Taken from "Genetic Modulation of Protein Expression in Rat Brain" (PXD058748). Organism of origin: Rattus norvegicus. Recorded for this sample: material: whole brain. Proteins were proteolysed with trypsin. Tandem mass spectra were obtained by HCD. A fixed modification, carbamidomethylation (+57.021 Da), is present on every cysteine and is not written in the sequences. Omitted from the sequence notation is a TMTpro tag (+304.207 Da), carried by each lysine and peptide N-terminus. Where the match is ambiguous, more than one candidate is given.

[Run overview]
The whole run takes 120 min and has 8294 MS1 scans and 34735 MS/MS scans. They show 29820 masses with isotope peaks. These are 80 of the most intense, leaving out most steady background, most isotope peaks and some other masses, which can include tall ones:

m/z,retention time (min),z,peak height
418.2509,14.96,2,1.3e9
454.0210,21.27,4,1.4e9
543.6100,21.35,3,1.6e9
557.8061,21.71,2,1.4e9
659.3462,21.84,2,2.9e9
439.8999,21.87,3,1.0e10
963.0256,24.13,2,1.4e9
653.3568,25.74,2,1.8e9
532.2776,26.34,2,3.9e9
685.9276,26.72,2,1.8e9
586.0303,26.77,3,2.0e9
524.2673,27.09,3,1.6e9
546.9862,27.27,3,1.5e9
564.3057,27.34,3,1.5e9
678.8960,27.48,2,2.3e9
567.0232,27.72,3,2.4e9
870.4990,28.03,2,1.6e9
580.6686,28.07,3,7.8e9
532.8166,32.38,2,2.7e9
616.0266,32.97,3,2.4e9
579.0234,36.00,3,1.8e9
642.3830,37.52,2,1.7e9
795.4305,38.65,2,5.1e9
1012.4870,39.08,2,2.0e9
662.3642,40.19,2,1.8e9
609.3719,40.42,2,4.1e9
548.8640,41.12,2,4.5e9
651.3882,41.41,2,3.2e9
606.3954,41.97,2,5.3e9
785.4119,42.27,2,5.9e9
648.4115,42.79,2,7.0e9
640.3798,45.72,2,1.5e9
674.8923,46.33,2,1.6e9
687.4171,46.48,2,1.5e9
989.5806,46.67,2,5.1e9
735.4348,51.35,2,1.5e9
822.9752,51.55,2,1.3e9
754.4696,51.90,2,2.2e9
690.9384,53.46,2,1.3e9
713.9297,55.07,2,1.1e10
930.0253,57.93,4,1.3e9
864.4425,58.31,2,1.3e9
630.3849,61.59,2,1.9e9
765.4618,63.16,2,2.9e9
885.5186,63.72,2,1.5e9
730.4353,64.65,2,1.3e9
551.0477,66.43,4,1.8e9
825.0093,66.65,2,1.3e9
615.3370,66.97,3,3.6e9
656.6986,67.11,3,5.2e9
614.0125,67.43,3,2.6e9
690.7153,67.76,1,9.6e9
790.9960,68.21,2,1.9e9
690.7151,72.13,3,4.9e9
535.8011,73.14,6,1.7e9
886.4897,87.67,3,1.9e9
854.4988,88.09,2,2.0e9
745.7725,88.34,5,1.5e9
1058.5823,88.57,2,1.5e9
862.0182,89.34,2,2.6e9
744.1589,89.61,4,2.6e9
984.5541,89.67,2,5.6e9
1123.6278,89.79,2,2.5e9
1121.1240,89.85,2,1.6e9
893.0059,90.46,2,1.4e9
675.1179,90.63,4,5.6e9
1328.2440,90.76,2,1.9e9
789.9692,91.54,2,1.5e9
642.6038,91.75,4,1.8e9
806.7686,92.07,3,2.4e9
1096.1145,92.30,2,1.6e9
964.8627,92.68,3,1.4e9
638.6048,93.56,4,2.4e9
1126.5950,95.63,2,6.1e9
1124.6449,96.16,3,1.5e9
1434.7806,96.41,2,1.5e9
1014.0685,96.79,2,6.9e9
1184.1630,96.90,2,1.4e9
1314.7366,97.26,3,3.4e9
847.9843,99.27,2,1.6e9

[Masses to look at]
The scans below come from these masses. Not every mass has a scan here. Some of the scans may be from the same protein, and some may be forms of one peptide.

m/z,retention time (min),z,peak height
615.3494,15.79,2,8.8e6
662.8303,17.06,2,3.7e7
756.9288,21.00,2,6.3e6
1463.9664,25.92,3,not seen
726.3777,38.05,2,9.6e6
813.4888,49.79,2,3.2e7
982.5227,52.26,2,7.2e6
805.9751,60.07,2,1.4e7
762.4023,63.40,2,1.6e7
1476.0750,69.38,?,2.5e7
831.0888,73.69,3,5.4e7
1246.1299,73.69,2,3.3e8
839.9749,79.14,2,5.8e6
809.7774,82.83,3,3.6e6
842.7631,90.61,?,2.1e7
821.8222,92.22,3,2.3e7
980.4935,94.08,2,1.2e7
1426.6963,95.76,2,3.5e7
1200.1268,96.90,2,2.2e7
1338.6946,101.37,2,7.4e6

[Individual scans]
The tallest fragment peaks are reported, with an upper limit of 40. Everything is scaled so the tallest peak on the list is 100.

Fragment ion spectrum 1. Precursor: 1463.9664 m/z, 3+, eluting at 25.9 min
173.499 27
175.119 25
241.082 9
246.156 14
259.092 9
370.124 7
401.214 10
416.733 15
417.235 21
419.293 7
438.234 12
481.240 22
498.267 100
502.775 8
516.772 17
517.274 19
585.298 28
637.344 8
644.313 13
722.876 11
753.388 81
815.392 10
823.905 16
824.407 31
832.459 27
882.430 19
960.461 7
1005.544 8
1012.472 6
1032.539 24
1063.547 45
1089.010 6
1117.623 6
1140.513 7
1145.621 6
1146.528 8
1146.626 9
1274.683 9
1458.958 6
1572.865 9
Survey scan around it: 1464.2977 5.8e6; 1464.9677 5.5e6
Putative peptide: RQQDAEIQGNSDGSQAGEDNAEEEEEEEEEPASPPER (90%)
Protein: Ephexin-1 (Ngef, Q5BKC9)
Peaks accounted for:
- y(1), 175.119
- y(3), 401.214
- y(4), 498.267
- y(5), 585.298
- y(7), 753.388
- y(8), 882.430
- y(10), 1140.513
- b(4), 832.459
- b(4)^2, 416.733
- b(6), 1032.539
- b(6)^2, 516.772
- b(7), 1145.621
- b(8)^2, 637.344
- b(10)^2, 722.876
- b(12)^2, 823.905
- y(4)-NH3, 481.240
- b(12)-NH3^2, 815.392
- a(7), 1117.623
- int. EE-H2O, 241.082
- int. EE, 259.092
- b(6)^2 M+1, 517.274
- b(12)^2 M+1, 824.407

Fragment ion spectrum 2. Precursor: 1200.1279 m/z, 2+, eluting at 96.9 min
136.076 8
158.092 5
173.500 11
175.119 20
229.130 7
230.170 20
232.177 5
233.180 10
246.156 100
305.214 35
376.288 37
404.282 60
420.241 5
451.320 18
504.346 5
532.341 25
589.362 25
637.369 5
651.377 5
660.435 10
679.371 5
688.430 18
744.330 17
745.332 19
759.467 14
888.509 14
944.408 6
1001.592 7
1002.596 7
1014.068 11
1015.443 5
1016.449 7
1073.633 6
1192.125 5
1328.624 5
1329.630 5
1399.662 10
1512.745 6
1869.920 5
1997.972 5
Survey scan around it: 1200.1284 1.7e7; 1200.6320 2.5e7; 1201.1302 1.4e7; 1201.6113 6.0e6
Putative peptide: VQGVAELAQALAAEGYYDAR (99%)
Protein: Spectrin, beta, non-erythrocytic 4 (Sptbn4, A0A0G2K677)
Peaks accounted for:
- y(1), 175.119
- y(2), 246.156
- y(6), 744.330
- y(8), 944.408
- y(9), 1015.443
- b(1), 404.282
- b(2), 532.341
- b(3), 589.362
- b(4), 688.430
- b(5), 759.467
- b(6), 888.509
- b(7), 1001.592
- y(1)-NH3, 158.092
- y(2)-NH3, 229.130
- a(1), 376.288
- a(2), 504.346
- a(4), 660.435
- imm. Y, 136.076
- tag ion, 305.214
- b(7) M+1, 1002.596

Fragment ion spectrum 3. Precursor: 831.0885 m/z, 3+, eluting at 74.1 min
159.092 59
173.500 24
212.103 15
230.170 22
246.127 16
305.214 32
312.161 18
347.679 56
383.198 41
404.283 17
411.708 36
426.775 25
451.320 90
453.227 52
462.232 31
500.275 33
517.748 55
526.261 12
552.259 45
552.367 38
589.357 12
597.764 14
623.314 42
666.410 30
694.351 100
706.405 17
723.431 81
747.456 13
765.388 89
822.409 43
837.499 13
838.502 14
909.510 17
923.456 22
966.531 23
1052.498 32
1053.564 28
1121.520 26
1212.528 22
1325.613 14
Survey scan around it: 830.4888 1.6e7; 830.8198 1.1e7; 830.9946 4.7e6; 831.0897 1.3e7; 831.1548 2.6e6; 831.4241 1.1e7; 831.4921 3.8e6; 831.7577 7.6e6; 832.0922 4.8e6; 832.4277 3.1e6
Putative peptide: SCAAAGTECLISGWGNTK (99%)
Protein: Trypsin (P00761, Sus scrofa), a common contaminant
Peaks accounted for:
- y(1), 451.320
- y(2), 552.367
- y(3), 666.410
- y(4), 723.431
- y(5), 909.510
- y(6), 966.531
- y(7), 1053.564
- b(3), 623.314
- b(4), 694.351
- b(5), 765.388
- b(6), 822.409
- b(7), 923.456
- b(8), 1052.498
- b(9), 1212.528
- b(10), 1325.613
- y(4)-NH3, 706.405
- imm. W, 159.092
- tag ion, 305.214

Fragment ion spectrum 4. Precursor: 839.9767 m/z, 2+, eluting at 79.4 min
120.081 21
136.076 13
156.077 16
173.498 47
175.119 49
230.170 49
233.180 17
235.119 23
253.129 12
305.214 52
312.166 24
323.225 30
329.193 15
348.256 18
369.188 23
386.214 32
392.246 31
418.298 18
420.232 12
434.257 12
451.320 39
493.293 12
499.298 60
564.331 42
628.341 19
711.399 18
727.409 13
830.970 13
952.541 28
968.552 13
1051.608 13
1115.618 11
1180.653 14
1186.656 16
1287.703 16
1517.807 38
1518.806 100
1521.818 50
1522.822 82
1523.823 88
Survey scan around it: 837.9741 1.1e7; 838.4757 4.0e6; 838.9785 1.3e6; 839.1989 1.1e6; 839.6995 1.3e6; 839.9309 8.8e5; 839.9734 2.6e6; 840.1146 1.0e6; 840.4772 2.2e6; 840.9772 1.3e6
Putative peptide: STAFQLVELGPGR (99%)
Protein: Protein arginine methyltransferase NDUFAF7, mitochondrial (Ndufaf7, Q5XI79)
Peaks accounted for:
- y(1), 175.119
- y(3), 329.193
- y(4), 386.214
- y(5), 499.298
- y(6), 628.341
- y(7), 727.409
- y(9), 968.552
- y(10), 1115.618
- y(11), 1186.656
- y(12), 1287.703
- b(1), 392.246
- b(2), 493.293
- b(3), 564.331
- b(4), 711.399
- b(6), 952.541
- b(7), 1051.608
- b(8), 1180.653
- y(3)-NH3, 312.166
- y(4)-NH3, 369.188
- prec-H2O^2, 830.970
- imm. F, 120.081
- tag ion, 305.214

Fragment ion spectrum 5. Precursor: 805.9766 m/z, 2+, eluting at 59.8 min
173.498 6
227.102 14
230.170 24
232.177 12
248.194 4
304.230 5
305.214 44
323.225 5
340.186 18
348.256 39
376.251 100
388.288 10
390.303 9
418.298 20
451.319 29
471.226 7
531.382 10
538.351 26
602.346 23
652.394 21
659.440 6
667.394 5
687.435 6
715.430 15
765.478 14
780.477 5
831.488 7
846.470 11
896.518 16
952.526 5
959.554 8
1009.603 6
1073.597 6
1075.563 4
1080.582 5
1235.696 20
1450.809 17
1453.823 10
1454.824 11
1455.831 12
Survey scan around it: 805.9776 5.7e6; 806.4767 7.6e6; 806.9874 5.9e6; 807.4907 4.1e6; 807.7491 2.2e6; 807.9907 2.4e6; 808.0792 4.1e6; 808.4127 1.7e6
Putative peptide: APEIMLNSK (99%)
Protein: Mitogen-activated protein kinase 1 (Mapk1, P63086) (or a close relative)
Peaks accounted for:
- y(1), 451.319
- y(2), 538.351
- y(3), 652.394
- y(4), 765.478
- y(5), 896.518
- y(6), 1009.603
- y(8), 1235.696
- b(1), 376.251
- b(3), 602.346
- b(4), 715.430
- b(5), 846.470
- b(6), 959.554
- b(7), 1073.597
- a(1), 348.256
- a(4), 687.435
- int. PE, 227.102
- int. PEI, 340.186
- int. PEIM, 471.226
- tag ion, 305.214

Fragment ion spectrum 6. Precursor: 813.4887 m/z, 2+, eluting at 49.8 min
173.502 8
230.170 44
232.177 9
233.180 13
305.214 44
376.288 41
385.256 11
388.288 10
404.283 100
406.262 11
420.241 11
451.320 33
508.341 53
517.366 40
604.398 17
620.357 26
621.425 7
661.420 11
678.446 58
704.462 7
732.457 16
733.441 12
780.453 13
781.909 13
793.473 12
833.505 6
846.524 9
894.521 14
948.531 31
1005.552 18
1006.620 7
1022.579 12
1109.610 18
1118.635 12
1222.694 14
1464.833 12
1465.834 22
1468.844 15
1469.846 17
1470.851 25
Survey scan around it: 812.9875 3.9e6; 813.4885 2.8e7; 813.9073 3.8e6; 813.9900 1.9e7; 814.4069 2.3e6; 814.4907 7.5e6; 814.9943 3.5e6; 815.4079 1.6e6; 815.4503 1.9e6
Putative peptide: TVDLISNQK (90%)
Protein: Spectrin, beta, non-erythrocytic 4 (Sptbn4, A0A0G2K677)
Peaks accounted for:
- y(1), 451.320
- y(4), 780.453
- y(6), 1006.620
- b(1), 406.262
- b(3), 620.357
- b(4), 733.441
- b(5), 846.524
- tag ion, 305.214

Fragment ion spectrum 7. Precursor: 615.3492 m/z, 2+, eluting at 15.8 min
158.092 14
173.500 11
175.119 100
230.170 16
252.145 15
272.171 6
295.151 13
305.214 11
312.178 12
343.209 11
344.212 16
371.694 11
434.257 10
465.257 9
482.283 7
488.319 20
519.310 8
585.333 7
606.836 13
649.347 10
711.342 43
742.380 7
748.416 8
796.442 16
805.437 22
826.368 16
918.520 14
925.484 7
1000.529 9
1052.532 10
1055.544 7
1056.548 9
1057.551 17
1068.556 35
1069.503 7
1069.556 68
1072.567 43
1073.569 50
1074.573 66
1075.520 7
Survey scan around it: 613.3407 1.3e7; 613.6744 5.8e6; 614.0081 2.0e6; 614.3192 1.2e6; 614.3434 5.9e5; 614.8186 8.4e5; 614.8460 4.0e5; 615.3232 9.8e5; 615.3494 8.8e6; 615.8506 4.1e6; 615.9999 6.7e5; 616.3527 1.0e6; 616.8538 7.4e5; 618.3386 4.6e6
Putative peptide: ENTVGLHR (99%)
Protein: Mitochondrial-processing peptidase subunit alpha (Pmpca, P20069)
Peaks accounted for:
- y(1), 175.119
- y(2), 312.178
- y(4), 482.283
- y(7), 796.442
- b(1), 434.257
- b(3), 649.347
- b(4), 748.416
- b(5), 805.437
- b(6), 918.520
- y(1)-NH3, 158.092
- y(2)-NH3, 295.151
- y(4)-NH3, 465.257
- prec-NH3^2, 606.836
- tag ion, 305.214

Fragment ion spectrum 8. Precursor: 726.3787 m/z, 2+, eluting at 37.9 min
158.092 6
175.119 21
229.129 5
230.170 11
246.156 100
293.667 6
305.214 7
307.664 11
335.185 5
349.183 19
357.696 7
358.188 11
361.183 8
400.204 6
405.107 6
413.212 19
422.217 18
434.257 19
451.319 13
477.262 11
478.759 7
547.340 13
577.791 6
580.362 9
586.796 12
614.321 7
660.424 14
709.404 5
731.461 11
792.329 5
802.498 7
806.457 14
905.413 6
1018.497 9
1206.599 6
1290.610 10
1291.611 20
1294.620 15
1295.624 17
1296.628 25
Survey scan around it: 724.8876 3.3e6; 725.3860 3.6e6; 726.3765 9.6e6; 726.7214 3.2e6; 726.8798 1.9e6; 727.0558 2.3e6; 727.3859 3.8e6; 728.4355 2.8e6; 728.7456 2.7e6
Putative peptide: ELLAACEDAR (99%)
Protein: Spectrin, beta, non-erythrocytic 4 (Sptbn4, A0A0G2K677)
Peaks accounted for:
- y(1), 175.119
- y(2), 246.156
- y(3), 361.183
- y(7), 792.329
- y(8), 905.413
- y(9), 1018.497
- b(1), 434.257
- b(2), 547.340
- b(3), 660.424
- b(4), 731.461
- b(5), 802.498
- b(8), 1206.599
- y(1)-NH3, 158.092
- y(2)-NH3, 229.129
- int. CED, 405.107
- tag ion, 305.214

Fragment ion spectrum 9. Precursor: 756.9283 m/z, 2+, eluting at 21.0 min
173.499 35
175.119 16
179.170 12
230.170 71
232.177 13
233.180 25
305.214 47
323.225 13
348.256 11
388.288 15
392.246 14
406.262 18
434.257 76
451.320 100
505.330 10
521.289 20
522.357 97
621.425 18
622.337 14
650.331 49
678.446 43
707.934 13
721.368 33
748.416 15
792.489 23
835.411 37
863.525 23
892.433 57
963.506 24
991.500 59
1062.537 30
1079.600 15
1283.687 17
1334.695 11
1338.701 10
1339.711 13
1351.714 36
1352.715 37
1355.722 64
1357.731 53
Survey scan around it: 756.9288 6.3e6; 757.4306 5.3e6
Putative peptide: ESEANGVAK (99%)
Protein: Signal transducer and activator of transcription 1 (Stat1, A0A0G2JX93)
Peaks accounted for:
- y(1), 451.320
- y(2), 522.357
- y(3), 621.425
- y(4), 678.446
- y(5), 792.489
- y(6), 863.525
- y(8), 1079.600
- b(1), 434.257
- b(2), 521.289
- b(3), 650.331
- b(4), 721.368
- b(5), 835.411
- b(6), 892.433
- b(7), 991.500
- b(8), 1062.537
- y(2)-NH3, 505.330
- a(1), 406.262
- a(3), 622.337
- a(7), 963.506
- prec-NH3^2, 748.416
- tag ion, 305.214

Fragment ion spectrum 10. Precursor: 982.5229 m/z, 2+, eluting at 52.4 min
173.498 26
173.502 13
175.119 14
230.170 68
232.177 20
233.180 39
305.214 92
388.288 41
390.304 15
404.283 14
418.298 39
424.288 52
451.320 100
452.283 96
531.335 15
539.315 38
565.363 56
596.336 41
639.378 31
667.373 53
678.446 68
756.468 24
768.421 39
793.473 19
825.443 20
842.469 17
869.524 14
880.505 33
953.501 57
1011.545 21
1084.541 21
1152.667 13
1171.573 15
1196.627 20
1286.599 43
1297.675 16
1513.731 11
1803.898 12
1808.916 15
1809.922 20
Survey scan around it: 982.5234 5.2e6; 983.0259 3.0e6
Putative peptide: FSGATGQMSDLNK (99%)
Protein: Phosphatidylinositol 4-kinase alpha (Pi4ka, O08662)
Peaks accounted for:
- y(1), 451.320
- y(2), 565.363
- y(3), 678.446
- y(4), 793.473
- y(5), 880.505
- y(6), 1011.545
- y(8), 1196.627
- y(9), 1297.675
- b(1), 452.283
- b(2), 539.315
- b(3), 596.336
- b(4), 667.373
- b(5), 768.421
- b(6), 825.443
- b(7), 953.501
- b(8), 1084.541
- b(9), 1171.573
- b(10), 1286.599
- b(12), 1513.731
- a(1), 424.288
- a(4), 639.378
- tag ion, 305.214

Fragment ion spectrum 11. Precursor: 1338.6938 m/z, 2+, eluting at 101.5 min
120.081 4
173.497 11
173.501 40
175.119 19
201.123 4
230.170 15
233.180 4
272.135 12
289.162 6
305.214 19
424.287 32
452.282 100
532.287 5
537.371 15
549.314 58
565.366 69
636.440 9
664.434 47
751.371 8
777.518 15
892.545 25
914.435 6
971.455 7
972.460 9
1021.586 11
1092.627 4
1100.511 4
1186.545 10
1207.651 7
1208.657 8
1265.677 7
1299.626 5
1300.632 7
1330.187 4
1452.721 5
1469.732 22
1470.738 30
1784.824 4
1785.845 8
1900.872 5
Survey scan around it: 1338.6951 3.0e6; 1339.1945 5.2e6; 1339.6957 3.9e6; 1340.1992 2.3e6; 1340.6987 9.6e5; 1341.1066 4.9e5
Putative peptide: FLVLDEADGLLSQGYSDFINR (99%)
Protein: ATP-dependent RNA helicase DDX1 (Ddx1, Q641Y8)
Peaks accounted for:
- y(1), 175.119
- y(2), 289.162
- y(4), 549.314
- y(6), 751.371
- y(7), 914.435
- y(8), 971.455
- y(10), 1186.545
- y(11), 1299.626
- y(13), 1469.732
- b(1), 452.282
- b(2), 565.366
- b(3), 664.434
- b(4), 777.518
- b(5), 892.545
- b(6), 1021.586
- b(7), 1092.627
- b(8), 1207.651
- y(2)-NH3, 272.135
- y(4)-NH3, 532.287
- y(13)-NH3, 1452.721
- a(1), 424.287
- a(2), 537.371
- a(3), 636.440
- prec-NH3^2, 1330.187
- int. LS, 201.123
- imm. F, 120.081
- tag ion, 305.214
- b(8) M+1, 1208.657
- y(11) M+1, 1300.632
- y(13) M+1, 1470.738

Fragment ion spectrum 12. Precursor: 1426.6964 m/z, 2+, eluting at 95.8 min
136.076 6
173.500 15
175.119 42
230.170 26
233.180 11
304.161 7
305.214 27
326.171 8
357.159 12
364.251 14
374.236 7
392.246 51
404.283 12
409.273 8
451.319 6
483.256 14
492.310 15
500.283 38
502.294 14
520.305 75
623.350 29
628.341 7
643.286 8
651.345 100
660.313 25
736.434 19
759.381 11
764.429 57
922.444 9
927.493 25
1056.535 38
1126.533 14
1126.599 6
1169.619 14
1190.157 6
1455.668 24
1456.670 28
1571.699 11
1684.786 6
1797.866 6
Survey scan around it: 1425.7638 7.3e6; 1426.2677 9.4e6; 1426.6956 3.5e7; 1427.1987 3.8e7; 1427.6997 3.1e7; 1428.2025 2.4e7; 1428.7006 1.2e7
Putative peptide: SQMIYEIIDNSQGFYVCPVER (99%)
Protein: Phosphoserine aminotransferase (Psat1, A0A0G2KAC0)
Peaks accounted for:
- y(1), 175.119
- y(2), 304.161
- y(4), 500.283
- y(5), 660.313
- y(6), 759.381
- y(7), 922.444
- y(9), 1126.533
- y(12), 1455.668
- b(1), 392.246
- b(2), 520.305
- b(3), 651.345
- b(4), 764.429
- b(5), 927.493
- b(6), 1056.535
- b(7), 1169.619
- y(4)-NH3, 483.256
- y(5)-NH3, 643.286
- b(2)-H2O, 502.294
- a(1), 364.251
- a(2), 492.310
- a(3), 623.350
- a(4), 736.434
- int. PVE, 326.171
- int. VCP, 357.159
- imm. Y, 136.076
- tag ion, 305.214
- y(12) M+1, 1456.670

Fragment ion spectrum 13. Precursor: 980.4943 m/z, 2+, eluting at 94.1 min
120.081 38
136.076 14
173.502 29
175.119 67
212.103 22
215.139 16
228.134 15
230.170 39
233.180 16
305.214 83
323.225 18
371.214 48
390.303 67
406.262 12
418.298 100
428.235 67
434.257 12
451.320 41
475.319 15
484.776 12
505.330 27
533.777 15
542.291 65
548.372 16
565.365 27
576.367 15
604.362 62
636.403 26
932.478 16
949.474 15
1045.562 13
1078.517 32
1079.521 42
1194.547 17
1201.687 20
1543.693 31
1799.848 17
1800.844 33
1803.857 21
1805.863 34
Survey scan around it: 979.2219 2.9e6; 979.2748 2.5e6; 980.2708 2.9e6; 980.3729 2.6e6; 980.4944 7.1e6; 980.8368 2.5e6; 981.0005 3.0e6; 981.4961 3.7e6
Putative peptide: IFAMDENLSSIMER (90%)
Protein: Ubiquitin carboxyl-terminal hydrolase 15 (Usp15, Q9R085)
Peaks accounted for:
- y(1), 175.119
- y(8), 949.474
- y(9), 1078.517
- b(1), 418.298
- b(2), 565.365
- b(3), 636.403
- a(1), 390.303
- imm. F, 120.081
- tag ion, 305.214
- y(9) M+1, 1079.521

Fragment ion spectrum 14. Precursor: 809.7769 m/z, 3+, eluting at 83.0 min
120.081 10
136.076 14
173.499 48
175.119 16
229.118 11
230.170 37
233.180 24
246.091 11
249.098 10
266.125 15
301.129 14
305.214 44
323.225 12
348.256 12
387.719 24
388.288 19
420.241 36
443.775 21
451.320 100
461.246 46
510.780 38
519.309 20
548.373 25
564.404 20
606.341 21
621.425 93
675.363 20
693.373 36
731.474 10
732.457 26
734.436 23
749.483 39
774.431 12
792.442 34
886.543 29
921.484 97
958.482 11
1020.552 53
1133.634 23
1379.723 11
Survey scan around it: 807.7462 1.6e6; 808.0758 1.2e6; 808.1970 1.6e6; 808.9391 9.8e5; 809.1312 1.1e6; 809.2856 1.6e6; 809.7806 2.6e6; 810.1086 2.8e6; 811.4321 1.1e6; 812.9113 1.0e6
Putative peptide: DVSSVEVLMNYHQGLK (99%)
Protein: Spectrin, beta, non-erythrocytic 4 (Sptbn4, A0A0G2K677)
Peaks accounted for:
- y(1), 451.320
- y(2), 564.404
- y(3), 621.425
- y(4), 749.483
- y(5), 886.543
- y(5)^2, 443.775
- b(1), 420.241
- b(2), 519.309
- b(3), 606.341
- b(4), 693.373
- b(5), 792.442
- b(6), 921.484
- b(7), 1020.552
- b(8), 1133.634
- y(4)-H2O, 731.474
- y(4)-NH3, 732.457
- b(4)-H2O, 675.363
- b(5)-H2O, 774.431
- int. VE, 229.118
- int. MN, 246.091
- int. HQ, 266.125
- int. YH, 301.129
- imm. Y, 136.076
- tag ion, 305.214

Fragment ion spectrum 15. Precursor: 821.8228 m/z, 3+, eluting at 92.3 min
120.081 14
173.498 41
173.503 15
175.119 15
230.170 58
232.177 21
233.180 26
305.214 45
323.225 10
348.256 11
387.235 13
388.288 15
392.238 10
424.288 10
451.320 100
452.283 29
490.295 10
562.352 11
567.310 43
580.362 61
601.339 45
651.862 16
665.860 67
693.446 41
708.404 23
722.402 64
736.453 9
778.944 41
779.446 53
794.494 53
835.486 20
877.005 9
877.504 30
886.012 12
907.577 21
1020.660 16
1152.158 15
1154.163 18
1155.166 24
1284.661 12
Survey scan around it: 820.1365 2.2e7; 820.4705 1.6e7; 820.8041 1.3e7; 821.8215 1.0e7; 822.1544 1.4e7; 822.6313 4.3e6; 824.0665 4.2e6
Putative peptide: FDSKDEILLTLEK (99%)
Protein: Mitochondrial-processing peptidase subunit alpha (Pmpca, P20069)
Peaks accounted for:
- y(1), 451.320
- y(2), 580.362
- y(3), 693.446
- y(4), 794.494
- y(5), 907.577
- y(6), 1020.660
- b(1), 452.283
- b(2), 567.310
- b(5)^2, 601.339
- b(6)^2, 665.860
- b(7)^2, 722.402
- b(8)^2, 778.944
- b(9)^2, 835.486
- b(10)^2, 886.012
- y(2)-H2O, 562.352
- b(10)-H2O^2, 877.005
- b(10)-NH3^2, 877.504
- a(1), 424.288
- imm. F, 120.081
- tag ion, 305.214
- b(8)^2 M+1, 779.446

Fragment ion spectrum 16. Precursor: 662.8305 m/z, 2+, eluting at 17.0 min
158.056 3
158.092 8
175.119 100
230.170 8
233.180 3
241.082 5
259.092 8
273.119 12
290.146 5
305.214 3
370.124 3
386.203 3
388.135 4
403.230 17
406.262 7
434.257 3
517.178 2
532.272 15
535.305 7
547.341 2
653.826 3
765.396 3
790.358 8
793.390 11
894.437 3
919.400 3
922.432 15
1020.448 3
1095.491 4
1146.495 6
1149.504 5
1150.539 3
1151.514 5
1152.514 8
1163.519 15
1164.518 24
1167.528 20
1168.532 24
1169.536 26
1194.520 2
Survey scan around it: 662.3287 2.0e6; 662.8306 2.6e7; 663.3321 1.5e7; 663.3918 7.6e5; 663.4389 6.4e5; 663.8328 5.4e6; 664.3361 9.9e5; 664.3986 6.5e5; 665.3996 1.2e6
Putative peptide: TEEEEIDR (99%)
Protein: Splicing factor 3b, subunit 2 (Predicted), isoform CRA_a (Sf3b2, A6HZ38)
Peaks accounted for:
- y(1), 175.119
- y(2), 290.146
- y(3), 403.230
- y(4), 532.272
- y(6), 790.358
- y(7), 919.400
- b(1), 406.262
- b(2), 535.305
- b(4), 793.390
- b(5), 922.432
- b(7), 1150.539
- y(1)-NH3, 158.092
- y(2)-NH3, 273.119
- y(3)-NH3, 386.203
- a(4), 765.396
- a(5), 894.437
- prec-H2O^2, 653.826
- int. EE-H2O, 241.082
- int. EE, 259.092
- int. EEE-H2O, 370.124
- int. EEE, 388.135
- int. EEEE, 517.178
- tag ion, 305.214

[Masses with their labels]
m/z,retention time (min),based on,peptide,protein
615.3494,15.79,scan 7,ENTVGLHR,Pmpca
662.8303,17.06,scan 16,TEEEEIDR,Sf3b2
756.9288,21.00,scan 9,ESEANGVAK,Stat1
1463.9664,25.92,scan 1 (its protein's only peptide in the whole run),RQQDAEIQGNSDGSQAGEDNAEEEEEEEEEPASPPER,Ngef (rests on one peptide)
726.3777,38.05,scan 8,ELLAACEDAR,Sptbn4
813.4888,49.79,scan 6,TVDLISNQK,Sptbn4
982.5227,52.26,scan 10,FSGATGQMSDLNK,Pi4ka
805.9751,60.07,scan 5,APEIMLNSK,Mapk1 (or a close relative)
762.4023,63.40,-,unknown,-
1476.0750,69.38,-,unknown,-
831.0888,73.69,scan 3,SCAAAGTECLISGWGNTK,"Trypsin (P00761) of Sus scrofa, a contaminant"
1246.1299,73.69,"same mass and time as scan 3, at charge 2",SCAAAGTECLISGWGNTK,"Trypsin (P00761) of Sus scrofa, a contaminant"
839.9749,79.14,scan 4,STAFQLVELGPGR,Ndufaf7
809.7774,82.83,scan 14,DVSSVEVLMNYHQGLK,Sptbn4
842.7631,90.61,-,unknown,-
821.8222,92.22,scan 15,FDSKDEILLTLEK,Pmpca
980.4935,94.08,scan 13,IFAMDENLSSIMER,Usp15
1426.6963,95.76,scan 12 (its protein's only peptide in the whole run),SQMIYEIIDNSQGFYVCPVER,Psat1 (rests on one peptide)
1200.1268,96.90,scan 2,VQGVAELAQALAAEGYYDAR,Sptbn4
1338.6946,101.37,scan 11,FLVLDEADGLLSQGYSDFINR,Ddx1

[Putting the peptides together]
- Scans 2, 6, 8 and 14: 4 peptides of Spectrin, beta, non-erythrocytic 4 (Sptbn4, A0A0G2K677). These scans cover residues 377-385, 534-553, 1970-1979 and 2017-2032 of its 2609 residues.
- Scans 7 and 15: 2 peptides of Mitochondrial-processing peptidase subunit alpha (Pmpca, P20069). These scans cover residues 122-134 and 215-222 of its 524 residues.